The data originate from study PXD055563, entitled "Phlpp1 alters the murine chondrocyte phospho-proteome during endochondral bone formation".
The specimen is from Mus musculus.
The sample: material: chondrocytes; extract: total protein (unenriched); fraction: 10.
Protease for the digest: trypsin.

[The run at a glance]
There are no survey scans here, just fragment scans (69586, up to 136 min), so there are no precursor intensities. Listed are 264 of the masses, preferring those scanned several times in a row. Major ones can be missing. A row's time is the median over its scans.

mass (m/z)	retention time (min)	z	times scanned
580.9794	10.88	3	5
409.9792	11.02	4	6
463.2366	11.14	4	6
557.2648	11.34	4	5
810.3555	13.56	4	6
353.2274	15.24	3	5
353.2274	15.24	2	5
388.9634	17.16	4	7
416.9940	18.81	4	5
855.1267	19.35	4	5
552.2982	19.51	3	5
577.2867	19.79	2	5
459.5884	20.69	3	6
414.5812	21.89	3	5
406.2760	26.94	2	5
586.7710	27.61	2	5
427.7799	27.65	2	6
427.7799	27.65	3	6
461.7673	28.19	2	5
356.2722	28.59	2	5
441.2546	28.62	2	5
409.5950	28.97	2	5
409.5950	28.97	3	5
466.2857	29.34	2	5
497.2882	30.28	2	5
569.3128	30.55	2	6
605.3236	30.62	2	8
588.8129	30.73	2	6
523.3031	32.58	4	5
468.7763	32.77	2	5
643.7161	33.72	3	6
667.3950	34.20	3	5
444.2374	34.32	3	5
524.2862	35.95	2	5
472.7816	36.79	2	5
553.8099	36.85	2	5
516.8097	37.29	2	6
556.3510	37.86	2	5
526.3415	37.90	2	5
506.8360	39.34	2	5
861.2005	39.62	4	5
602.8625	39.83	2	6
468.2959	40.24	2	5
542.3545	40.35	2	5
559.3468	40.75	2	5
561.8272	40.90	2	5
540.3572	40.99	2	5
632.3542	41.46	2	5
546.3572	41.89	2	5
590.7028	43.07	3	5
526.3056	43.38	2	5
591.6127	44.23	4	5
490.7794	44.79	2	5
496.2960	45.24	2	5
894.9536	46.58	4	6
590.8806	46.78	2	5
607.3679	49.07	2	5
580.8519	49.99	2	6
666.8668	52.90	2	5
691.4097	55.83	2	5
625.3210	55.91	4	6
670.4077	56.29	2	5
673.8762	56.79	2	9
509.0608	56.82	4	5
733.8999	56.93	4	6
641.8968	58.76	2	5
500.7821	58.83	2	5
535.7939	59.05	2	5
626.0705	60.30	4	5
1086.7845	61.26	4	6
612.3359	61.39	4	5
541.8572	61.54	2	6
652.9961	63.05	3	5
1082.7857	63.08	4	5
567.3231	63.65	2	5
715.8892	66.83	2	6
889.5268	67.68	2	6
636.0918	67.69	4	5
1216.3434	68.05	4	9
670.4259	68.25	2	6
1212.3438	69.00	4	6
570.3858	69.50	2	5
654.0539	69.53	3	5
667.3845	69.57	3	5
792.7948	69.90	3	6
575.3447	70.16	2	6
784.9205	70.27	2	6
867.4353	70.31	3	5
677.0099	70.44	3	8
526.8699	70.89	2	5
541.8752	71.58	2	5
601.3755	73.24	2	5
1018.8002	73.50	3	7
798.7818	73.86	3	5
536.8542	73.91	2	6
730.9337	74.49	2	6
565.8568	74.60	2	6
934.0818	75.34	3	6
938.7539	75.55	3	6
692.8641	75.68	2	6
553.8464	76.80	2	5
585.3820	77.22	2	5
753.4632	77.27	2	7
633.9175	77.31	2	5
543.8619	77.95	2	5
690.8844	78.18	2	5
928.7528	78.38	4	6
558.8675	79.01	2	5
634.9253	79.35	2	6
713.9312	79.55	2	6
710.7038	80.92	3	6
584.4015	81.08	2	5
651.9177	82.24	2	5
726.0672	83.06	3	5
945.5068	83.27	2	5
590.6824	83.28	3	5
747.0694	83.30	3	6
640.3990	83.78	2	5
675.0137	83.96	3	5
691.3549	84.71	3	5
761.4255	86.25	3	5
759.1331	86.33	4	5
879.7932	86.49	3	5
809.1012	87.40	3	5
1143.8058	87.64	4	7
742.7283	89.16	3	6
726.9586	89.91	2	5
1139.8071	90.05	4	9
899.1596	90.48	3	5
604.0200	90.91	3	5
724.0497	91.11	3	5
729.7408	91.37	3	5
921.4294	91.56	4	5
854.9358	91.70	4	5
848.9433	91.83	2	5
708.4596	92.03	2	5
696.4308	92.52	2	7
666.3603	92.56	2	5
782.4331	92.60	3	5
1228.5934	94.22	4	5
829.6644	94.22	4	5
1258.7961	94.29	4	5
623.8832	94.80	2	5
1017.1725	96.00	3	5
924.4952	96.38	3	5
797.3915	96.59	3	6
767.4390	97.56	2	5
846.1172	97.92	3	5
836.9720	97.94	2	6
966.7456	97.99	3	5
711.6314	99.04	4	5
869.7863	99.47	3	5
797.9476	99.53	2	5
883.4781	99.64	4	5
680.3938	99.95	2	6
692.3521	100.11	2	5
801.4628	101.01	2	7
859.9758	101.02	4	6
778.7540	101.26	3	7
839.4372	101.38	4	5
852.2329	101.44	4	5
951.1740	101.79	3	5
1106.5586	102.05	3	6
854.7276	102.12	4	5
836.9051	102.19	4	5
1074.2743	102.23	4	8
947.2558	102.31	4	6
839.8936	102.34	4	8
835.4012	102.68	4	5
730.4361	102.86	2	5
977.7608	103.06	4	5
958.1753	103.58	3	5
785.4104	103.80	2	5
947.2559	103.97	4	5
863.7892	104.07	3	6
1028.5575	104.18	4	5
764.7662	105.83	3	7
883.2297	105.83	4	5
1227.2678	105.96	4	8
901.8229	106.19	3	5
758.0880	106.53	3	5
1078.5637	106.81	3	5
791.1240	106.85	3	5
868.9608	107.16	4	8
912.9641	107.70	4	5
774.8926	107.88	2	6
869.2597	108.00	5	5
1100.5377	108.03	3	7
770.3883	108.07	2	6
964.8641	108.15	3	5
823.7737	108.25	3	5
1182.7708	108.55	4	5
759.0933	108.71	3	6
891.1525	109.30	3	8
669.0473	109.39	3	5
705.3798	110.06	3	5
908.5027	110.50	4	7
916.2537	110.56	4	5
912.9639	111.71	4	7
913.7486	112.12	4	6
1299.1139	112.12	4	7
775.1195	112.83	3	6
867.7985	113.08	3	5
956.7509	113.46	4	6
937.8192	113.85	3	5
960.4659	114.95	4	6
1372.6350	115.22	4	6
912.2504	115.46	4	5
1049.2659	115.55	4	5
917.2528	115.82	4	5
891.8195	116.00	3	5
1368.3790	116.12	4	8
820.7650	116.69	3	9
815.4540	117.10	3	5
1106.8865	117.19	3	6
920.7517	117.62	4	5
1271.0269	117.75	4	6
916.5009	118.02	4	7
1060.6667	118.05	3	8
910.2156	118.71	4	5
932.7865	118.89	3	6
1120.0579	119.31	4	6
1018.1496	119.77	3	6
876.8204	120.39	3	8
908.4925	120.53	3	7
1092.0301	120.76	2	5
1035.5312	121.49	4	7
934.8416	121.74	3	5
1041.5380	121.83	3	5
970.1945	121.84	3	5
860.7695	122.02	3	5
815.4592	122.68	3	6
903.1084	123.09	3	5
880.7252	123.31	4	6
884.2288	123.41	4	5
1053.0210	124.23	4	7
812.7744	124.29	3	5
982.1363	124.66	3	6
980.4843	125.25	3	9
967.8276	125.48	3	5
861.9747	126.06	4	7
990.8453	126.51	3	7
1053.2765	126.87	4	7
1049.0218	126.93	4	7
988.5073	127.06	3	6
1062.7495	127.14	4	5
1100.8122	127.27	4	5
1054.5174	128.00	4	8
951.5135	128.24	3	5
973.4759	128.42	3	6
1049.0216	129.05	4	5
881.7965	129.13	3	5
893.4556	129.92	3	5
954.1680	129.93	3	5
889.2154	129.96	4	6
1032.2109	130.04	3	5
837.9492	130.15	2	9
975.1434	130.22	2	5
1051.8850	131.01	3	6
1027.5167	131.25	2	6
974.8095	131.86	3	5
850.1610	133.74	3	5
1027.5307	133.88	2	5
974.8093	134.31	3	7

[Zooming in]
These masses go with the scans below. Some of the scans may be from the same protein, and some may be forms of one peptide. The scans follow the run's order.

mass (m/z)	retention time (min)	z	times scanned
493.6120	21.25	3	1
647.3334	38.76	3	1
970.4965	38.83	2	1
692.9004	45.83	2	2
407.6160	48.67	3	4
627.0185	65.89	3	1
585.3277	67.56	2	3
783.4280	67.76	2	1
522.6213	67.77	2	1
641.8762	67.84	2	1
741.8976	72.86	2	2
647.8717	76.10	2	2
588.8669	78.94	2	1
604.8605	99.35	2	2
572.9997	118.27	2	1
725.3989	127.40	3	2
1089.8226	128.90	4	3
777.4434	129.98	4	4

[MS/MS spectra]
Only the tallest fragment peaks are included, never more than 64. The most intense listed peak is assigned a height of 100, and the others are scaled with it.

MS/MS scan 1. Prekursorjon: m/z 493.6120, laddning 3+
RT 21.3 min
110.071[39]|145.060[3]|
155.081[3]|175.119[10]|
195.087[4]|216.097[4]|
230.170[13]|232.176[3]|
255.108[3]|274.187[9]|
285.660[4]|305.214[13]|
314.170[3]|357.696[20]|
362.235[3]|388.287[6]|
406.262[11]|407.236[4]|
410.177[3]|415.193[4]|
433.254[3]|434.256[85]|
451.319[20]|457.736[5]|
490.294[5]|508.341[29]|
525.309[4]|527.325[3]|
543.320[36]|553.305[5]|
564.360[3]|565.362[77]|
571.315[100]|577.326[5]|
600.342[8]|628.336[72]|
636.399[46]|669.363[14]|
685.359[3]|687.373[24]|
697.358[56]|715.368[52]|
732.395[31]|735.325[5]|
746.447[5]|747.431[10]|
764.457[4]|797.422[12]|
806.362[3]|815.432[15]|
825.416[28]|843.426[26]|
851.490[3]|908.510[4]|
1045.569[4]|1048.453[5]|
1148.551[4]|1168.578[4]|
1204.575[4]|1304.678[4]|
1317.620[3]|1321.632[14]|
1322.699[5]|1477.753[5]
Proposed peptide: (tmtpro)-EHGSQAGGK(tmtpro)
Est. probability: 0.99
Protein: Clustered mitochondria protein homolog (Cluh, A0A0R4J140)
Fragment annotation: y(1) = 451.319 | y(2) = 508.341 | y(3) = 565.362 | y(4) = 636.399 | y(5) = 764.457 | y(6) = 851.490 | y(7) = 908.510 | y(8) = 1045.569 | b(1) = 434.256 | b(2) = 571.315 | b(3) = 628.336 | b(4) = 715.368 | b(5) = 843.426 | b(6)²⁺ = 457.736 | y(5)-NH3 = 747.431 | b(2)-H2O = 553.305 | b(4)-H2O = 697.358 | b(5)-H2O = 825.416 | a(1) = 406.262 | a(2) = 543.320 | a(3) = 600.342 | a(4) = 687.373 | a(5) = 815.432 | int. GS = 145.060 | int. HG = 195.087 | int. SQ = 216.097 | int. HGSQ = 410.177 | immonium H = 110.071 | tag ion = 305.214

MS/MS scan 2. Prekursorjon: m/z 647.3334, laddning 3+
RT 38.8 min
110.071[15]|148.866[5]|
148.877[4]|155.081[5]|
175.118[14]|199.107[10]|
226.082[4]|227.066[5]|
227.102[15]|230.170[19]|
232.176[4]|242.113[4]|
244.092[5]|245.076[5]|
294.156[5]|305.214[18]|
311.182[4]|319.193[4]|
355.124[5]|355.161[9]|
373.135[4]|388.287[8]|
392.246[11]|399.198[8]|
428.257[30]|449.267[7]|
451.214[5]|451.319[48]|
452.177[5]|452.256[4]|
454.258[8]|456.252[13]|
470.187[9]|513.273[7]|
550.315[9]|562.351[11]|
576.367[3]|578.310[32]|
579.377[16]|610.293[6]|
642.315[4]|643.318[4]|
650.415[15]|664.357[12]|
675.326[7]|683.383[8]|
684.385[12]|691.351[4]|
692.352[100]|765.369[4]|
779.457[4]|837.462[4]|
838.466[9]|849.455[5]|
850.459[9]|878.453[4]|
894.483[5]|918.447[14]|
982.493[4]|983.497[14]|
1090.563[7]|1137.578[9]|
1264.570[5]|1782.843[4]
Proposed peptide: (tmtpro)-SGENPEQDEAQK(tmtpro)
Est. probability: 0.99
Protein: Sterol O-acyltransferase 1 (Soat1, Q61263)
Fragment annotation: y(1) = 451.319 | y(2) = 579.377 | y(3) = 650.415 | y(4) = 779.457 | y(5) = 894.483 | b(1) = 392.246 | b(2) = 449.267 | b(3) = 578.310 | b(4) = 692.352 | b(6) = 918.447 | y(2)-NH3 = 562.351 | b(4)-NH3 = 675.326 | a(3) = 550.315 | a(4) = 664.357 | int. PE-CO = 199.107 | int. EN-H2O = 226.082 | int. DE-H2O = 227.066 | int. PE = 227.102 | int. EN = 244.092 | int. DE = 245.076 | int. EQD-H2O = 355.124 | int. PEQ = 355.161 | int. EQD = 373.135 | int. ENPE = 470.187 | tag ion = 305.214

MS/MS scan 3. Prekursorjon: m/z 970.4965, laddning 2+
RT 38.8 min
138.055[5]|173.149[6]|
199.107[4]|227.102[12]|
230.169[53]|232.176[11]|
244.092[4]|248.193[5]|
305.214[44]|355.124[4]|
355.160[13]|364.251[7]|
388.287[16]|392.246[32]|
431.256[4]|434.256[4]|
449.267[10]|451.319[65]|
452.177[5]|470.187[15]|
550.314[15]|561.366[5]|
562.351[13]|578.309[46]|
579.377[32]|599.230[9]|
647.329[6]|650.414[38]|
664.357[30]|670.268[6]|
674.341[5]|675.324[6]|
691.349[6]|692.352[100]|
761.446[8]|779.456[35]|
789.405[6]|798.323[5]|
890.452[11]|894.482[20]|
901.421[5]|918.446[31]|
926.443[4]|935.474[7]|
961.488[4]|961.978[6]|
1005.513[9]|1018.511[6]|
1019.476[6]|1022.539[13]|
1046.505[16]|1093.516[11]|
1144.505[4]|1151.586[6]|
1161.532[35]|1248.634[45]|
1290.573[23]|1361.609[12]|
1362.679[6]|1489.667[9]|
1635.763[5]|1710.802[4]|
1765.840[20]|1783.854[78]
The same neutral mass as scan 2, at another charge and at about the same time. Recurring here: scan 2's b(3), b(4), b(6), y(1), y(2), y(3), y(4) and y(5).
Proposed peptide: (tmtpro)-SGENPEQDEAQK(tmtpro)
Est. probability: 0.99
Protein: Sterol O-acyltransferase 1 (Soat1, Q61263)
Fragment annotation: y(1) = 451.319 | y(2) = 579.377 | y(3) = 650.414 | y(4) = 779.456 | y(5) = 894.482 | y(6) = 1022.539 | y(7) = 1151.586 | y(8) = 1248.634 | y(9) = 1362.679 | b(1) = 392.246 | b(2) = 449.267 | b(3) = 578.309 | b(4) = 692.352 | b(5) = 789.405 | b(6) = 918.446 | b(7) = 1046.505 | b(8) = 1161.532 | b(9) = 1290.573 | b(10) = 1361.609 | b(11) = 1489.667 | y(2)-H2O = 561.366 | y(2)-NH3 = 562.351 | y(4)-H2O = 761.446 | y(6)-NH3 = 1005.513 | b(2)-H2O = 431.256 | b(4)-H2O = 674.341 | b(4)-NH3 = 675.324 | b(6)-NH3 = 901.421 | b(8)-NH3 = 1144.505 | a(1) = 364.251 | a(3) = 550.314 | a(4) = 664.357 | a(6) = 890.452 | a(7) = 1018.511 | prec-H2O²⁺ = 961.488 | prec-NH3²⁺ = 961.978 | int. PE-CO = 199.107 | int. PE = 227.102 | int. EN = 244.092 | int. PEQ = 355.160 | int. ENPE = 470.187 | int. PEQDE = 599.230 | int. PEQDEA = 670.268 | tag ion = 305.214

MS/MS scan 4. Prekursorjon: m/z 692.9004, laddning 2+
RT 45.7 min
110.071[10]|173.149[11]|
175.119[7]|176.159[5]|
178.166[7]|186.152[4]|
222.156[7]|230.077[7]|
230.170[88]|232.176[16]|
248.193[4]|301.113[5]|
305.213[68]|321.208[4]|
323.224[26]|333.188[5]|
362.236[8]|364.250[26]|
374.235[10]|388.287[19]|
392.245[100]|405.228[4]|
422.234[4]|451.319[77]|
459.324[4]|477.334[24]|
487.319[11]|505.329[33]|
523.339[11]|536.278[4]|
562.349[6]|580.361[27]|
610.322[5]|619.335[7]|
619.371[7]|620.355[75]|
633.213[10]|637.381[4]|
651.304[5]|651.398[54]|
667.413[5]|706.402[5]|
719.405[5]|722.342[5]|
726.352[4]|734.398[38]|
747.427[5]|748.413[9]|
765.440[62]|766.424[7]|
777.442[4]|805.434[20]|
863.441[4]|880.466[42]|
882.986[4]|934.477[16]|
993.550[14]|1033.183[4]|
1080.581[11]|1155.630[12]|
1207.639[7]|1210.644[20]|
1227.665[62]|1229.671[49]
Proposed peptide: (tmtpro)-SIN(deam)NAEK(tmtpro)
Est. probability: 0.90
Runners-up: (tmtpro)-SINN(deam)AEK(tmtpro) (confidence 0.10)
The site of the modification is ambiguous.
Protein: Small ribosomal subunit protein uS8 (Rps15a, P62245)
Fragment annotation (best match): y(1) = 451.319 | y(2) = 580.361 | y(3) = 651.398 | y(4) = 765.440 | y(5) = 880.466 | y(6) = 993.550 | b(1) = 392.245 | b(2) = 505.329 | b(3) = 620.355 | b(4) = 734.398 | b(5) = 805.434 | b(6) = 934.477 | y(2)-H2O = 562.349 | y(4)-H2O = 747.427 | y(4)-NH3 = 748.413 | y(5)-NH3 = 863.441 | b(2)-H2O = 487.319 | a(1) = 364.250 | a(2) = 477.334 | a(4) = 706.402 | a(5) = 777.442 | int. N(deam)N = 230.077 | int. N(deam)NA = 301.113 | tag ion = 305.213

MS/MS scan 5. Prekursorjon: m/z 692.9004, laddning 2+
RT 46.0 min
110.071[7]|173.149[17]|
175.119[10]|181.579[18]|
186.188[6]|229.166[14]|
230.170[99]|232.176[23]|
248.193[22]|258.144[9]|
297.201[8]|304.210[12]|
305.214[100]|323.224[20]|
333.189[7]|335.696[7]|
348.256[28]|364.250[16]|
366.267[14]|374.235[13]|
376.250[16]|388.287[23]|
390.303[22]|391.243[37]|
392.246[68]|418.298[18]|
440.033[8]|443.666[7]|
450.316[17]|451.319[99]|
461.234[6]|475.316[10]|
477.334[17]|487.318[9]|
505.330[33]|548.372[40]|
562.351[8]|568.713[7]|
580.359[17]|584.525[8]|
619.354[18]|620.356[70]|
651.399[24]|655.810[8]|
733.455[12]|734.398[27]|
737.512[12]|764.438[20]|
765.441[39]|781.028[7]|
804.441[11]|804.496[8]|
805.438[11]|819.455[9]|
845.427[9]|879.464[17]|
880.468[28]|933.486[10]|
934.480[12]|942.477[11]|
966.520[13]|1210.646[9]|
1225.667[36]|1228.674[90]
Same precursor as scan 4 and at about the same time. The peaks in common include scan 4's b(4), b(5), b(6), y(1), y(2), y(3), y(4) and y(5).
Proposed peptide: (tmtpro)-SIN(deam)NAEK(tmtpro)
Est. probability: 0.99
Protein: Small ribosomal subunit protein uS8 (Rps15a, P62245)
Fragment annotation: y(1) = 451.319 | y(2) = 580.359 | y(3) = 651.399 | y(4) = 765.441 | y(5) = 880.468 | b(1) = 392.246 | b(2) = 505.330 | b(3) = 620.356 | b(4) = 734.398 | b(5) = 805.438 | b(6) = 934.480 | y(2)-H2O = 562.351 | b(2)-H2O = 487.318 | a(1) = 364.250 | a(2) = 477.334 | tag ion = 305.214

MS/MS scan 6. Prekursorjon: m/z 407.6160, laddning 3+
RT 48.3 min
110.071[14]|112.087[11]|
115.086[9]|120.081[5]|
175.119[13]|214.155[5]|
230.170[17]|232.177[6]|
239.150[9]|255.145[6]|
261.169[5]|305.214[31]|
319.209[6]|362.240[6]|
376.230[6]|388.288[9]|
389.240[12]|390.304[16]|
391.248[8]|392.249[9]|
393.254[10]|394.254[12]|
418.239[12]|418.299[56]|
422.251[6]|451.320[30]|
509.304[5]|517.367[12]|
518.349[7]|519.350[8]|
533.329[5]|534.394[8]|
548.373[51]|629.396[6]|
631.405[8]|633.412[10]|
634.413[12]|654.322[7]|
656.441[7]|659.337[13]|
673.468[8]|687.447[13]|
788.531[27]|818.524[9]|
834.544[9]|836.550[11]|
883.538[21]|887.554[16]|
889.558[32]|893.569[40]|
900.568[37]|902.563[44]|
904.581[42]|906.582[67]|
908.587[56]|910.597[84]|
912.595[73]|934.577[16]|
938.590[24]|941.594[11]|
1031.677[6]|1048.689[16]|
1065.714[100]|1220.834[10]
Proposed peptide: unknown

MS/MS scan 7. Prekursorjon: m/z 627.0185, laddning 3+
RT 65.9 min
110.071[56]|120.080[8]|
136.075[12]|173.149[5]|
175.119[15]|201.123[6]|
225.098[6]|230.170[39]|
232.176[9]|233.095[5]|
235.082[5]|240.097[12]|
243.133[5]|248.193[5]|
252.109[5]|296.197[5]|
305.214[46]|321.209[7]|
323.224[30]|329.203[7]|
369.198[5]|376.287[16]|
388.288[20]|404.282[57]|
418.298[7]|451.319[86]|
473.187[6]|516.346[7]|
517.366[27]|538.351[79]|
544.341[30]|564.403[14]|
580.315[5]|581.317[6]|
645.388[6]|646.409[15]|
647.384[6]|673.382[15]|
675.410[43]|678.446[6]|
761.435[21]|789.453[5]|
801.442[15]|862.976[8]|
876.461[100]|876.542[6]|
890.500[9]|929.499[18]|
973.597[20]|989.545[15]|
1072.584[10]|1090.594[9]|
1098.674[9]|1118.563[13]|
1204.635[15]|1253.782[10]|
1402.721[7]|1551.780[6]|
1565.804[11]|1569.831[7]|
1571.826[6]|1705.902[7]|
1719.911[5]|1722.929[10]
Proposed peptide: (tmtpro)-VLEDDITNHSK(tmtpro)
Est. probability: 0.99
Protein: Dystonin (Dst, S4R1P5)
Fragment annotation: y(1) = 451.319 | y(2) = 538.351 | y(3) = 675.410 | y(4) = 789.453 | y(5) = 890.500 | b(1) = 404.282 | b(2) = 517.366 | b(3) = 646.409 | b(4) = 761.435 | b(5) = 876.461 | b(6) = 989.545 | b(7) = 1090.594 | b(8) = 1204.635 | y(3)-H2O²⁺ = 329.203 | b(7)-H2O = 1072.584 | a(1) = 376.287 | int. HS = 225.098 | int. LE = 243.133 | int. NH = 252.109 | int. LEDD = 473.187 | immonium H = 110.071 | tag ion = 305.214

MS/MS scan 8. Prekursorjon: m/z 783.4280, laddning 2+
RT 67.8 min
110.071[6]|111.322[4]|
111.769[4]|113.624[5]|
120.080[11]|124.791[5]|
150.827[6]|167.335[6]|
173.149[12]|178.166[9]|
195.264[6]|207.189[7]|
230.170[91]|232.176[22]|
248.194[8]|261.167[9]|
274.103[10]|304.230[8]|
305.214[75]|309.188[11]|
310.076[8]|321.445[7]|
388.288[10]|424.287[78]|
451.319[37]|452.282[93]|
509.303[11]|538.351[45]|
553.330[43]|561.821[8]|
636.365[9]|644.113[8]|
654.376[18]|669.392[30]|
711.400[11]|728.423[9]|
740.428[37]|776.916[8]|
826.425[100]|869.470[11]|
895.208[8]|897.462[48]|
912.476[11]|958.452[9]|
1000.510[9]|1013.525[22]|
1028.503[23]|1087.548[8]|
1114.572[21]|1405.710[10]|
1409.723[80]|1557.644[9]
Proposed peptide: (tmtpro)-FTTGDAMSK(tmtpro)
Est. probability: 0.99
Protein: Coactosin-like protein (Cotl1, Q9CQI6)
Fragment annotation: y(1) = 451.319 | y(2) = 538.351 | y(3) = 669.392 | y(4) = 740.428 | y(6) = 912.476 | y(7) = 1013.525 | y(8) = 1114.572 | b(1) = 452.282 | b(2) = 553.330 | b(3) = 654.376 | b(4) = 711.400 | b(5) = 826.425 | b(6) = 897.462 | b(7) = 1028.503 | b(3)-H2O = 636.365 | a(1) = 424.287 | a(6) = 869.470 | a(7) = 1000.510 | int. TGD = 274.103 | immonium F = 120.080 | tag ion = 305.214

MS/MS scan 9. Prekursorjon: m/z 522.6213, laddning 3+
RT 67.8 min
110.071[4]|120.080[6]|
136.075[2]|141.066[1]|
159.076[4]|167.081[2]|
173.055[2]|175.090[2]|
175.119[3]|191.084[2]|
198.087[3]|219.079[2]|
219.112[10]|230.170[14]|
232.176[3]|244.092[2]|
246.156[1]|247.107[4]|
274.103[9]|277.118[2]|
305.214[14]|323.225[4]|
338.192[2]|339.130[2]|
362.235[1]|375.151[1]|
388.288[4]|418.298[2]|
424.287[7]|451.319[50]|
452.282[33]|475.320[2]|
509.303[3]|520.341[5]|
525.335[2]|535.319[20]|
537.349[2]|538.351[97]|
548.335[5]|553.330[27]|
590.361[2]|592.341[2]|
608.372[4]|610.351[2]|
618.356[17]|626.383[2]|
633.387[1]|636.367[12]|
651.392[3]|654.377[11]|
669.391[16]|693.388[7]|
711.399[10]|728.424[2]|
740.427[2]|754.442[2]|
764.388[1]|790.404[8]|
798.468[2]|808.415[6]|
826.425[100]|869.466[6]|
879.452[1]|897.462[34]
The same neutral mass as scan 8, in a different charge state and at about the same time. Shared peaks include that scan's b(3), b(4), b(5), b(6), y(1), y(2), y(3) and y(4).
Proposed peptide: (tmtpro)-FTTGDAMSK(tmtpro)
Est. probability: 0.99
Protein: Coactosin-like protein (Cotl1, Q9CQI6)
Fragment annotation: y(1) = 451.319 | y(2) = 538.351 | y(3) = 669.391 | y(4) = 740.427 | b(1) = 452.282 | b(2) = 553.330 | b(3) = 654.377 | b(4) = 711.399 | b(5) = 826.425 | b(6) = 897.462 | y(2)-H2O = 520.341 | b(2)-H2O = 535.319 | b(3)-H2O = 636.367 | b(4)-H2O = 693.388 | b(5)-H2O = 808.415 | b(6)-H2O = 879.452 | a(1) = 424.287 | a(2) = 525.335 | a(3) = 626.383 | a(6) = 869.466 | int. TG-H2O = 141.066 | int. TG = 159.076 | int. GD = 173.055 | int. MS-CO = 191.084 | int. MS = 219.079 | int. GDA = 244.092 | int. TGD = 274.103 | int. TTGD = 375.151 | immonium F = 120.080 | tag ion = 305.214

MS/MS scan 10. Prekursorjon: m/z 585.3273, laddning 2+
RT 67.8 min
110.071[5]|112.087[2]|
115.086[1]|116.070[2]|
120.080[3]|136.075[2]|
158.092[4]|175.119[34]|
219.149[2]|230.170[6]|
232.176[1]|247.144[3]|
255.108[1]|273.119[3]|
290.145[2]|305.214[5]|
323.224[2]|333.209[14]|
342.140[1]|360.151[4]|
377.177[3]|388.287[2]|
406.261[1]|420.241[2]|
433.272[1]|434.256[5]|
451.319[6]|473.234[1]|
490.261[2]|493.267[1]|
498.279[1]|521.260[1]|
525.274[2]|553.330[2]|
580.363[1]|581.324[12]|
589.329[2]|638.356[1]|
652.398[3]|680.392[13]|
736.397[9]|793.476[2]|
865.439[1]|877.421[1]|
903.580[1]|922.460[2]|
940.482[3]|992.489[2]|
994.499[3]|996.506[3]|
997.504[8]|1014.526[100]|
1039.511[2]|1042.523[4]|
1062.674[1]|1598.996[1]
Proposed peptide: (tmtpro)-EFVISDR
Est. probability: 0.99
Protein: Coactosin-like protein (Cotl1, Q9CQI6)
Fragment annotation: y(1) = 175.119 | y(2) = 290.145 | y(3) = 377.177 | y(4) = 490.261 | y(5) = 589.329 | y(6) = 736.397 | b(1) = 434.256 | b(2) = 581.324 | b(3) = 680.392 | b(4) = 793.476 | y(1)-NH3 = 158.092 | y(2)-NH3 = 273.119 | y(3)-NH3 = 360.151 | y(4)-NH3 = 473.234 | a(1) = 406.261 | a(2) = 553.330 | a(3) = 652.398 | immonium R-NH3 = 112.087 | immonium F = 120.080 | tag ion = 305.214

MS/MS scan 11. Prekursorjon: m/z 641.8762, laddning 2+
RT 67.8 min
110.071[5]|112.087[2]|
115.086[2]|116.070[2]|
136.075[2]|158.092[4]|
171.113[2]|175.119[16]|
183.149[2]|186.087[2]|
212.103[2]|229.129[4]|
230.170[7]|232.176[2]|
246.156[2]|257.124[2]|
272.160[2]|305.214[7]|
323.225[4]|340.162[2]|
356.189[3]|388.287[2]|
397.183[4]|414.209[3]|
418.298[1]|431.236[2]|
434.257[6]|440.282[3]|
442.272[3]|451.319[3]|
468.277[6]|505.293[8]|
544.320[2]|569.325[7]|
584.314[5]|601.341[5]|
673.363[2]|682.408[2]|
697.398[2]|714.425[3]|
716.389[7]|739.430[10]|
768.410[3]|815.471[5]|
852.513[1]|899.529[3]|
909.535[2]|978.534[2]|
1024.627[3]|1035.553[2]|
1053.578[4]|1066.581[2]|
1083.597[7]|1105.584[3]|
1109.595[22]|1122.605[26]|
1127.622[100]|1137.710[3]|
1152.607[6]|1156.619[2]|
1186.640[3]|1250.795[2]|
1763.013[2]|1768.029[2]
Proposed peptide: (tmtpro)-YTIGLGQAR
Est. probability: 0.99
Protein: Hydroxymethylglutaryl-CoA synthase, cytoplasmic (Hmgcs1, Q8JZK9)
Fragment annotation: y(1) = 175.119 | y(2) = 246.156 | y(4) = 431.236 | y(5) = 544.320 | y(6) = 601.341 | y(7) = 714.425 | y(8) = 815.471 | b(1) = 468.277 | b(2) = 569.325 | b(3) = 682.408 | b(4) = 739.430 | b(5) = 852.513 | b(6) = 909.535 | y(1)-NH3 = 158.092 | y(2)-NH3 = 229.129 | y(4)-NH3 = 414.209 | y(6)-NH3 = 584.314 | y(7)-NH3 = 697.398 | a(1) = 440.282 | int. GQA = 257.124 | int. TIG = 272.160 | int. GLGQ = 356.189 | immonium R-NH3 = 112.087 | immonium Y = 136.075 | tag ion = 305.214
Probable second peptide in the scan: (tmtpro)-K(tmtpro)GTELLLQQER, 3+, precursor 641.72. Ions: y(5) = 673.363 | y(7) = 899.529 | b(4) = 1024.627 | b(5) = 1137.710 | y(10) = 1186.640 | b(6) = 1250.795

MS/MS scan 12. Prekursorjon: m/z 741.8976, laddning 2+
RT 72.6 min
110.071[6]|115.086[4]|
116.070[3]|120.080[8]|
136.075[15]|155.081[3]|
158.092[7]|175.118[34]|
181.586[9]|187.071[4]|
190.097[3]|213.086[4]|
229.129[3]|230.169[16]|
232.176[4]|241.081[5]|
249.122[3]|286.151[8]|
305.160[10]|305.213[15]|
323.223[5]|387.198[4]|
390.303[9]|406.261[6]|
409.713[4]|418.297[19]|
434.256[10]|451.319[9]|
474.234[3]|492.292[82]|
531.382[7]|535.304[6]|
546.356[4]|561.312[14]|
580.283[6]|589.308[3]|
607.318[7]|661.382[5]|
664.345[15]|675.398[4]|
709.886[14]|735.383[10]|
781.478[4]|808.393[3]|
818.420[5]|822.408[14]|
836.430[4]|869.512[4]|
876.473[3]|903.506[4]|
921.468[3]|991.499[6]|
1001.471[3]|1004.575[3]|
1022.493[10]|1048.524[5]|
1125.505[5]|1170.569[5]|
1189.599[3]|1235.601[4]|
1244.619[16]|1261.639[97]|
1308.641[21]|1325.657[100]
Proposed peptide: (tmtpro)-LQDLENQYR
Est. probability: 0.55
Protein: Kinesin-like protein KIF1C (Kif1c, O35071), if the peptide is right
Fragment annotation: y(1) = 175.118 | y(4) = 580.283 | y(6) = 822.408 | b(1) = 418.297 | b(2) = 546.356 | b(3) = 661.382 | b(5) = 903.506 | y(1)-NH3 = 158.092 | a(1) = 390.303 | immonium Y = 136.075 | tag ion = 305.213

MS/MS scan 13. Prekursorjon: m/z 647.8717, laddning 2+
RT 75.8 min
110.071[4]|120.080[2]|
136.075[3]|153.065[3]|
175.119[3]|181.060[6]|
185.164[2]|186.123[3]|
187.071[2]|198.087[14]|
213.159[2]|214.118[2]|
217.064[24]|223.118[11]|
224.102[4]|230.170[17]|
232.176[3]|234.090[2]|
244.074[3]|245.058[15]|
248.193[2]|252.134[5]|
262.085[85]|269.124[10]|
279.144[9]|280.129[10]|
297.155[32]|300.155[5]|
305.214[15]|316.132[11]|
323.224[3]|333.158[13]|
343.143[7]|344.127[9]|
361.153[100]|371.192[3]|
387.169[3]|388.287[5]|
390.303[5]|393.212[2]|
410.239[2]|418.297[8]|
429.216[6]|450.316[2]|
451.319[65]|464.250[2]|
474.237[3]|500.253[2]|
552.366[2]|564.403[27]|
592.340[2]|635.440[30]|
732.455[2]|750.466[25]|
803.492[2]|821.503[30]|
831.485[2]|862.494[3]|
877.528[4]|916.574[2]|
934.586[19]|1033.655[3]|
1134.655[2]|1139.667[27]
Proposed peptide: M(ox)NVLADALK(tmtpro)
Est. probability: 0.99
Protein: Small ribosomal subunit protein uS8 (Rps15a, P62245)
Fragment annotation: y(1) = 451.319 | y(2) = 564.403 | y(3) = 635.440 | y(4) = 750.466 | y(5) = 821.503 | y(6) = 934.586 | y(7) = 1033.655 | b(2) = 262.085 | b(3) = 361.153 | b(4) = 474.237 | y(4)-H2O = 732.455 | y(5)-H2O = 803.492 | y(6)-H2O = 916.574 | b(2)-CH4SO = 198.087 | b(2)-H2O = 244.074 | b(2)-NH3 = 245.058 | b(3)-CH4SO = 297.155 | b(3)-H2O = 343.143 | b(3)-NH3 = 344.127 | b(4)-CH4SO = 410.239 | a(2) = 234.090 | a(3) = 333.158 | int. VL-CO = 185.164 | int. NV-CO = 186.123 | int. AD = 187.071 | int. VL = 213.159 | int. NV = 214.118 | int. LAD = 300.155 | int. LADA = 371.192 | tag ion = 305.214

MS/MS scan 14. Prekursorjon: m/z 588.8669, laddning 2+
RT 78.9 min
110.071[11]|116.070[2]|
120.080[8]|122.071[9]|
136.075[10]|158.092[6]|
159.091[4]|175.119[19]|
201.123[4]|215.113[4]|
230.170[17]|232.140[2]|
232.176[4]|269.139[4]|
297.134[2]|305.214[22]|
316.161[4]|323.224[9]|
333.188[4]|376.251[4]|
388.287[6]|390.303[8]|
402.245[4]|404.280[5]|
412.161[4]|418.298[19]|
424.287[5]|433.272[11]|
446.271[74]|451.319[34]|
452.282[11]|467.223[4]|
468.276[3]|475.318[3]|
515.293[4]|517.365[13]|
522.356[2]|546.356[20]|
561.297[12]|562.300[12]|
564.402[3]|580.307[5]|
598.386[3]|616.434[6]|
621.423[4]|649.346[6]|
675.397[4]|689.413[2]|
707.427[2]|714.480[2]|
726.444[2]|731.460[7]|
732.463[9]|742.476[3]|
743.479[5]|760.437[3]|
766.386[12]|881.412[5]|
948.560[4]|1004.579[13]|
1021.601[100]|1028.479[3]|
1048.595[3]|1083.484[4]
Proposed peptide: (tmtpro)-IVVN(deam)LTGR
Est. probability: 0.99
Protein: Small ribosomal subunit protein uS8 (Rps15a, P62245)
Fragment annotation: y(1) = 175.119 | y(2) = 232.140 | y(3) = 333.188 | y(4) = 446.271 | y(5) = 561.297 | b(1) = 418.298 | b(2) = 517.365 | b(3) = 616.434 | b(4) = 731.460 | y(1)-NH3 = 158.092 | y(2)-NH3 = 215.113 | y(3)-NH3 = 316.161 | a(1) = 390.303 | tag ion = 305.214

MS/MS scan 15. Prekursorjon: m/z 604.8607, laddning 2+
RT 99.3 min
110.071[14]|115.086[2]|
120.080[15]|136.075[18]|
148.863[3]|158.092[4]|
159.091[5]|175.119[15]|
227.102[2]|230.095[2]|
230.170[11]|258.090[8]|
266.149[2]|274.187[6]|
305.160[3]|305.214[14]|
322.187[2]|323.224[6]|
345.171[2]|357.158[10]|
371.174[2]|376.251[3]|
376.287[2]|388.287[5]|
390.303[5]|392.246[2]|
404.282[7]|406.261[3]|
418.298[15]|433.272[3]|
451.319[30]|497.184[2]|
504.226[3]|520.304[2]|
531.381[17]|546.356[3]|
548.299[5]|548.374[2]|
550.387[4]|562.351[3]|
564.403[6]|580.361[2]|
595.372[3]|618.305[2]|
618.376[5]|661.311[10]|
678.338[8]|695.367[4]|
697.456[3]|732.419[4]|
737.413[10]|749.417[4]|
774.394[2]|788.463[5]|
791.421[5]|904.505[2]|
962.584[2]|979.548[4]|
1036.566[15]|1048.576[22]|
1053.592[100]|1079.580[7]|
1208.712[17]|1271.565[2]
Proposed peptide: (tmtpro)-ILPC(cam)VFR
Est. probability: 0.95
Protein: Importin-11 (Ipo11, Q8K2V6)
Fragment annotation: y(1) = 175.119 | y(2) = 322.187 | y(5) = 678.338 | y(6) = 791.421 | b(1) = 418.298 | b(2) = 531.381 | b(4) = 788.463 | y(1)-NH3 = 158.092 | y(2)-NH3 = 305.160 | y(5)-NH3 = 661.311 | y(6)-NH3 = 774.394 | a(1) = 390.303 | prec = 1208.712 | int. PC(cam)V = 357.158 | int. LPC(cam) = 371.174 | int. PC(cam)VF = 504.226 | immonium F = 120.080 | tag ion = 305.214

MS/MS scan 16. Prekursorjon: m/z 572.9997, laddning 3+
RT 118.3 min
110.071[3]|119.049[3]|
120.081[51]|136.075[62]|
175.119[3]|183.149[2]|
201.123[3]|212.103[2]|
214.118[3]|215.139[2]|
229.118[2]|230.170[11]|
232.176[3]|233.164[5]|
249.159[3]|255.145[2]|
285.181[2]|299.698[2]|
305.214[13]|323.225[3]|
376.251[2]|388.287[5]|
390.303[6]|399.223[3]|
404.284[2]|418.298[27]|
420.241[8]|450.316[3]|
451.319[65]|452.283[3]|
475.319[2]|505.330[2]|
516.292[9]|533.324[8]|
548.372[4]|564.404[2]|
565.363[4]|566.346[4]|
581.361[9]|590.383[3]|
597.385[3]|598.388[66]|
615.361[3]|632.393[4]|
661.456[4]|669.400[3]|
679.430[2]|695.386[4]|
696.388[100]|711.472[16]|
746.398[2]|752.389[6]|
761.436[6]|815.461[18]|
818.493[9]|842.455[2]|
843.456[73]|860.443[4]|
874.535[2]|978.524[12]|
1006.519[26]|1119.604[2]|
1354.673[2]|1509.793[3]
Proposed peptide: (tmtpro)-LYDFYLFK(tmtpro)
Est. probability: 0.99
Protein: Transcriptional regulator QRICH1 (Qrich1, Q3UA37)
Fragment annotation: y(1) = 451.319 | y(2) = 598.388 | y(2)²⁺ = 299.698 | y(3) = 711.472 | y(4) = 874.535 | b(1) = 418.298 | b(2) = 581.361 | b(3) = 696.388 | b(4) = 843.456 | b(5) = 1006.519 | b(6) = 1119.604 | a(1) = 390.303 | a(4) = 815.461 | a(5) = 978.524 | immonium F = 120.081 | immonium Y = 136.075 | tag ion = 305.214

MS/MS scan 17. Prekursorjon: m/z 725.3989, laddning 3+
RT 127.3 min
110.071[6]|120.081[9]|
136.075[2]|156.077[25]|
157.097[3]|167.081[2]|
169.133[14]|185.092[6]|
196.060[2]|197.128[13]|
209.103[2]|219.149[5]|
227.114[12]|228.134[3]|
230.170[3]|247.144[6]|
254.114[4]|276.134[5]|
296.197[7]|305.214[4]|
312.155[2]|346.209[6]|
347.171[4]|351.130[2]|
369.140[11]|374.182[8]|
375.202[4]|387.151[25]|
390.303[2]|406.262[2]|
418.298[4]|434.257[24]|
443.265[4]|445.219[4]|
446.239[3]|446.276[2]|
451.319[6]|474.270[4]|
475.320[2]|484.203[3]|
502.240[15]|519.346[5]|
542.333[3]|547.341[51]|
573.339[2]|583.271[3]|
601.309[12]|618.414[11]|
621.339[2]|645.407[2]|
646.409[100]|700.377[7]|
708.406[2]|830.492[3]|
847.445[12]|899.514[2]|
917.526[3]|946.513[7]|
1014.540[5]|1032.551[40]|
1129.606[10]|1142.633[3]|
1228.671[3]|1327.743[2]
Proposed peptide: (tmtpro)-ELVPSSDPVVFVVGAFAH
Est. probability: 0.99
Protein: Ribosomal RNA small subunit methyltransferase NEP1 (Emg1, O35130)
Fragment annotation: y(1) = 156.077 | y(2) = 227.114 | y(3) = 374.182 | y(4) = 445.219 | y(5) = 502.240 | y(6) = 601.309 | y(7) = 700.377 | y(8) = 847.445 | y(9) = 946.513 | y(11) = 1142.633 | b(1) = 434.257 | b(2) = 547.341 | b(3) = 646.409 | b(5) = 830.492 | b(6) = 917.526 | b(7) = 1032.551 | b(8) = 1129.606 | b(9) = 1228.671 | b(10) = 1327.743 | y(2)-H2O = 209.103 | b(6)-H2O = 899.514 | b(7)-H2O = 1014.540 | a(1) = 406.262 | a(2) = 519.346 | a(3) = 618.414 | int. VG = 157.097 | int. PS-H2O = 167.081 | int. VP-CO = 169.133 | int. PS = 185.092 | int. VP = 197.128 | int. VF-CO = 219.149 | int. VGA = 228.134 | int. VF = 247.144 | int. GAF = 276.134 | int. PVV = 296.197 | int. DPV = 312.155 | int. VVF = 346.209 | int. GAFA = 347.171 | int. VGAF = 375.202 | int. PSSD = 387.151 | int. PVVF = 443.265 | int. PSSDP = 484.203 | int. PVVFV = 542.333 | int. PSSDPV = 583.271 | immonium H = 110.071 | immonium F = 120.081 | tag ion = 305.214

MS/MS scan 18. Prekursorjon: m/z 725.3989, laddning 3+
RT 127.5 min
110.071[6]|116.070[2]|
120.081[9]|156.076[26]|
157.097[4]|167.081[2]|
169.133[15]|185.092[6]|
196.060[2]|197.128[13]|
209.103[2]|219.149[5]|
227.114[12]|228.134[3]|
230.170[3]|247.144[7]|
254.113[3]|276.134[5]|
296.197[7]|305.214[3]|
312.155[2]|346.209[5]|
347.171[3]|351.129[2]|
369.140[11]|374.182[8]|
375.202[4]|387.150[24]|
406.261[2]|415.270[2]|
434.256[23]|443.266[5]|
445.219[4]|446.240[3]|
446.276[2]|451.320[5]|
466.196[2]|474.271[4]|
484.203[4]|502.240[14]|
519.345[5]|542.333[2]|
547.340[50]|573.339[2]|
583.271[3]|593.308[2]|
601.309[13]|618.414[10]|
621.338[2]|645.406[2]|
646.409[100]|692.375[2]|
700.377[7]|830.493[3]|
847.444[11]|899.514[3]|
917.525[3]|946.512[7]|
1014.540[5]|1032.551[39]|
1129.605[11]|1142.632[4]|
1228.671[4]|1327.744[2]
Same precursor as scan 17 and at about the same time. Recurring here: scan 17's y(3), y(4), y(5), y(6), y(7), y(8), y(9) and y(11).
Proposed peptide: (tmtpro)-ELVPSSDPVVFVVGAFAH
Est. probability: 0.99
Protein: Ribosomal RNA small subunit methyltransferase NEP1 (Emg1, O35130)
Fragment annotation: y(1) = 156.076 | y(2) = 227.114 | y(3) = 374.182 | y(4) = 445.219 | y(5) = 502.240 | y(6) = 601.309 | y(7) = 700.377 | y(8) = 847.444 | y(9) = 946.512 | y(11) = 1142.632 | b(1) = 434.256 | b(2) = 547.340 | b(3) = 646.409 | b(5) = 830.493 | b(6) = 917.525 | b(7) = 1032.551 | b(8) = 1129.605 | b(9) = 1228.671 | b(10) = 1327.744 | y(2)-H2O = 209.103 | b(6)-H2O = 899.514 | b(7)-H2O = 1014.540 | a(1) = 406.261 | a(2) = 519.345 | a(3) = 618.414 | int. VG = 157.097 | int. PS-H2O = 167.081 | int. VP-CO = 169.133 | int. PS = 185.092 | int. VP = 197.128 | int. VF-CO = 219.149 | int. VGA = 228.134 | int. VF = 247.144 | int. GAF = 276.134 | int. PVV = 296.197 | int. DPV = 312.155 | int. VVF = 346.209 | int. GAFA = 347.171 | int. VGAF = 375.202 | int. PSSD = 387.150 | int. PVVF = 443.266 | int. PSSDP = 484.203 | int. PVVFV = 542.333 | int. PSSDPV = 583.271 | immonium H = 110.071 | immonium F = 120.081 | tag ion = 305.214

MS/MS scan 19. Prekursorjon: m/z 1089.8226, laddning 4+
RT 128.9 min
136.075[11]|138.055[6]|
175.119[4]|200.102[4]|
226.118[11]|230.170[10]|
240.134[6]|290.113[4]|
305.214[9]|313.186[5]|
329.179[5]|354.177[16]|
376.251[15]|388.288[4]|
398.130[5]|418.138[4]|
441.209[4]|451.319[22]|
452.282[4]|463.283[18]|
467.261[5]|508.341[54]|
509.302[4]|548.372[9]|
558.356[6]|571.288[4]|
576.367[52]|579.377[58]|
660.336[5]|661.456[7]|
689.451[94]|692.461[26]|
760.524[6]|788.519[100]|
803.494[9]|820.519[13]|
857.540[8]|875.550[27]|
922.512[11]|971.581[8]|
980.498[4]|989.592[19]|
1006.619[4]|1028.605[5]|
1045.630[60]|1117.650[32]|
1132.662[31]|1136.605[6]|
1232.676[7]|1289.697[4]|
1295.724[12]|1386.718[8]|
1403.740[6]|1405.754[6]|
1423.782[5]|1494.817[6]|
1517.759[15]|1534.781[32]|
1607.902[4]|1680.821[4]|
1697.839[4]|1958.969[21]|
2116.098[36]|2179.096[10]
Proposed peptide: (tmtpro)-ASLLVSNQN(deam)GNMYTSSVYGSLASVLAQYSPQQLAGK(tmtpro)
Est. probability: 0.99
Protein: Hydroxymethylglutaryl-CoA synthase, cytoplasmic (Hmgcs1, Q8JZK9)
Fragment annotation: y(1) = 451.319 | y(2) = 508.341 | y(3) = 579.377 | y(4) = 692.461 | y(5) = 820.519 | y(7) = 1045.630 | y(8) = 1132.662 | y(9) = 1295.724 | y(10) = 1423.782 | y(11) = 1494.817 | y(12) = 1607.902 | b(1) = 376.251 | b(2) = 463.283 | b(3) = 576.367 | b(4) = 689.451 | b(5) = 788.519 | b(6) = 875.550 | b(7) = 989.592 | b(8) = 1117.650 | b(9) = 1232.676 | b(10) = 1289.697 | b(11) = 1403.740 | b(12) = 1534.781 | b(13) = 1697.839 | y(5)-NH3 = 803.494 | y(7)-NH3 = 1028.605 | b(3)-H2O = 558.356 | b(6)-H2O = 857.540 | b(7)-H2O = 971.581 | b(11)-NH3 = 1386.718 | b(12)-NH3 = 1517.759 | b(13)-NH3 = 1680.821 | a(3) = 548.372 | a(4) = 661.456 | a(5) = 760.524 | int. AQ = 200.102 | int. PQ = 226.118 | int. LAQ = 313.186 | int. GSLA = 329.179 | int. PQQ = 354.177 | int. N(deam)GNM = 418.138 | int. SPQQ = 441.209 | int. PQQL = 467.261 | immonium Y = 136.075 | tag ion = 305.214

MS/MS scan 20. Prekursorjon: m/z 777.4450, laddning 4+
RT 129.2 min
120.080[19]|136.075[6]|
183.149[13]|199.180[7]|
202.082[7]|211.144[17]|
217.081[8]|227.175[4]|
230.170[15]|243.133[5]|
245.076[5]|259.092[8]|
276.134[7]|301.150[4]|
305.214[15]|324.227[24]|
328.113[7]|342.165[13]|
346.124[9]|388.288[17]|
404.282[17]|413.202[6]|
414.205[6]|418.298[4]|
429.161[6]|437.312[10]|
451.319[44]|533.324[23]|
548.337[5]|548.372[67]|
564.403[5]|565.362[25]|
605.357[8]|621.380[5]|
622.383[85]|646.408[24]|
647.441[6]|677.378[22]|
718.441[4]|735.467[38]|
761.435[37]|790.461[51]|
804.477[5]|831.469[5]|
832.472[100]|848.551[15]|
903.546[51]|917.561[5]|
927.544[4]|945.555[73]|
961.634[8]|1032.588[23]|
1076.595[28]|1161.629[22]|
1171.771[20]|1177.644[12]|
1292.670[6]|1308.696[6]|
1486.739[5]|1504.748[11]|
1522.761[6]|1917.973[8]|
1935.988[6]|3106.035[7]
Proposed peptide: (tmtpro)-VELN(deam)ALMTDETISNVPILILGNK(tmtpro)
Est. probability: 0.99
Protein: Small COPII coat GTPase SAR1A (Sar1a, P36536)
Fragment annotation: y(1) = 451.319 | y(2) = 565.362 | y(3) = 622.383 | y(4) = 735.467 | y(5) = 848.551 | y(6) = 961.634 | y(8) = 1171.771 | b(1) = 404.282 | b(2) = 533.324 | b(3) = 646.408 | b(4) = 761.435 | b(5) = 832.472 | b(6) = 945.555 | b(7) = 1076.595 | b(8) = 1177.644 | b(9) = 1292.670 | b(11) = 1522.761 | b(15) = 1935.988 | y(2)-NH3 = 548.337 | y(3)-NH3 = 605.357 | y(4)-NH3 = 718.441 | b(6)-H2O = 927.544 | b(11)-H2O = 1504.748 | b(15)-H2O = 1917.973 | a(5) = 804.477 | a(6) = 917.561 | int. PI-CO = 183.149 | int. IL-CO = 199.180 | int. SN = 202.082 | int. PI = 211.144 | int. TD = 217.081 | int. IL = 227.175 | int. EL = 243.133 | int. DE = 245.076 | int. SNV = 301.150 | int. PIL = 324.227 | int. TDE-H2O = 328.113 | int. TDE = 346.124 | int. PILI = 437.312 | tag ion = 305.214

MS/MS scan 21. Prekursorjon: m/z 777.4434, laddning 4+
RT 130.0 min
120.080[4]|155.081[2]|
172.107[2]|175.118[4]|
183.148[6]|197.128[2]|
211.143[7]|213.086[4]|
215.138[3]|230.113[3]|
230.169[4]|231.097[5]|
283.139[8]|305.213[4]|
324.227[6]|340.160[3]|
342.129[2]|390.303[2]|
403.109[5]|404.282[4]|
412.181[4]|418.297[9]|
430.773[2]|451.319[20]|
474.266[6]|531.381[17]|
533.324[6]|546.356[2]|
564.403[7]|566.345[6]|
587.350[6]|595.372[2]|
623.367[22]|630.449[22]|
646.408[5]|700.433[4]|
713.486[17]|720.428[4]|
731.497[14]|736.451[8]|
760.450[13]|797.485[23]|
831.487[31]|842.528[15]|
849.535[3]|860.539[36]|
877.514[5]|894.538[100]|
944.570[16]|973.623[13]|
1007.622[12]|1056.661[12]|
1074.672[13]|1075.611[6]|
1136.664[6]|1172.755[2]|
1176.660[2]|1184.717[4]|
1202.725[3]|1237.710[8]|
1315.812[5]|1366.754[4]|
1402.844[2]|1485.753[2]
The same precursor as scan 20. A modification may sit on another residue here, which would move the fragments between the two sites. Recurring here: that scan's b(1), b(2), b(3) and y(1).
Proposed peptide: (tmtpro)-VELNALMTDETISNVPILILGN(deam)K(tmtpro)
Est. probability: 0.99
Protein: Small COPII coat GTPase SAR1A (Sar1a, P36536)
Fragment annotation: y(1) = 451.319 | y(2) = 566.345 | y(3) = 623.367 | y(4) = 736.451 | y(5) = 849.535 | y(8) = 1172.755 | b(1) = 404.282 | b(2) = 533.324 | b(3) = 646.408 | b(4) = 760.450 | b(5) = 831.487 | b(6) = 944.570 | b(7) = 1075.611 | b(8) = 1176.660 | int. PIL = 324.227 | tag ion = 305.213

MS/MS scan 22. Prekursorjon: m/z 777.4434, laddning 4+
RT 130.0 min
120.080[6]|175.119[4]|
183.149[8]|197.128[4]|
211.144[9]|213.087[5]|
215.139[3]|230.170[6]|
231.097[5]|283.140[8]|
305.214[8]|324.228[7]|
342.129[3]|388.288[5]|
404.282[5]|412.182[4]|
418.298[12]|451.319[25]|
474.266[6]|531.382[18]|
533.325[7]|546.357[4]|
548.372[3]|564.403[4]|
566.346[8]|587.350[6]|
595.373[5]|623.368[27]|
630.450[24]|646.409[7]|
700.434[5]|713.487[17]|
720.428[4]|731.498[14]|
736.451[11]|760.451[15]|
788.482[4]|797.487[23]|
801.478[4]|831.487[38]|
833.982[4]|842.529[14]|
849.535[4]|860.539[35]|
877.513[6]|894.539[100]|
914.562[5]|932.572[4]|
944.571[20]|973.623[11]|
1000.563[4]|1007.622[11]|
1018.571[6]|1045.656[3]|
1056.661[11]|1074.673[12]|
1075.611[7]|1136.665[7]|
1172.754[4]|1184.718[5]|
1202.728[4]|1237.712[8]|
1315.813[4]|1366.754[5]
The same precursor as scan 21 and at about the same time. Shared peaks include scan 21's b(6), b(7), y(1), y(2), y(3), y(4), y(5) and y(8).
Proposed peptide: (tmtpro)-VELNALMTDETISNVPILILGN(deam)K(tmtpro)
Est. probability: 0.99
Protein: Small COPII coat GTPase SAR1A (Sar1a, P36536)
Fragment annotation: y(1) = 451.319 | y(2) = 566.346 | y(3) = 623.368 | y(4) = 736.451 | y(5) = 849.535 | y(8) = 1172.754 | b(1) = 404.282 | b(2) = 533.325 | b(3) = 646.409 | b(4) = 760.451 | b(5) = 831.487 | b(6) = 944.571 | b(7) = 1075.611 | int. PIL = 324.228 | tag ion = 305.214

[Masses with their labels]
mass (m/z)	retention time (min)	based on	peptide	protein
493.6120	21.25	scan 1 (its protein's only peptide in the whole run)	(tmtpro)-EHGSQAGGK(tmtpro)	Cluh (rests on one peptide)
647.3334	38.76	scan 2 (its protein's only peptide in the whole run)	(tmtpro)-SGENPEQDEAQK(tmtpro)	Soat1 (rests on one peptide)
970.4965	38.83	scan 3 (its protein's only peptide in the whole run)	(tmtpro)-SGENPEQDEAQK(tmtpro)	Soat1 (rests on one peptide)
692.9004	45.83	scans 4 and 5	(tmtpro)-SIN(deam)NAEK(tmtpro)	Rps15a
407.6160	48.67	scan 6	unknown	-
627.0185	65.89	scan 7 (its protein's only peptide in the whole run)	(tmtpro)-VLEDDITNHSK(tmtpro)	Dst (rests on one peptide)
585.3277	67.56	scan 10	(tmtpro)-EFVISDR	Cotl1
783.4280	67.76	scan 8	(tmtpro)-FTTGDAMSK(tmtpro)	Cotl1
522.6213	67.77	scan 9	(tmtpro)-FTTGDAMSK(tmtpro)	Cotl1
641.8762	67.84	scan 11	(tmtpro)-YTIGLGQAR	Hmgcs1
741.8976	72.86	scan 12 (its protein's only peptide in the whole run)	(tmtpro)-LQDLENQYR (uncertain)	Kif1c, if the peptide is right (rests on one peptide)
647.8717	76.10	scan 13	M(ox)NVLADALK(tmtpro)	Rps15a
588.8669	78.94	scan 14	(tmtpro)-IVVN(deam)LTGR	Rps15a
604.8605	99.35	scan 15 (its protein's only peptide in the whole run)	(tmtpro)-ILPC(cam)VFR	Ipo11 (rests on one peptide)
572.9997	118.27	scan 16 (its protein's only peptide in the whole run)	(tmtpro)-LYDFYLFK(tmtpro)	Qrich1 (rests on one peptide)
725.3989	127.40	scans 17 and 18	(tmtpro)-ELVPSSDPVVFVVGAFAH	Emg1
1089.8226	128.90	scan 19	(tmtpro)-ASLLVSNQN(deam)GNMYTSSVYGSLASVLAQYSPQQLAGK(tmtpro)	Hmgcs1
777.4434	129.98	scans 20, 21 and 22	(tmtpro)-VELN(deam)ALMTDETISNVPILILGNK(tmtpro)	Sar1a

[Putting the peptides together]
- Scans 4, 5, 13 and 14: 3 peptides of Small ribosomal subunit protein uS8 (Rps15a, P62245). These scans cover residues 4-19 and 61-68 of its 130 residues.
- Scans 8, 9 and 10: 2 peptides of Coactosin-like protein (Cotl1, Q9CQI6). These scans cover residues 64-72 and 111-117 of its 142 residues.
- Scans 11 and 19: 2 peptides of Hydroxymethylglutaryl-CoA synthase, cytoplasmic (Hmgcs1, Q8JZK9). These scans cover residues 47-55 and 333-368 of its 520 residues.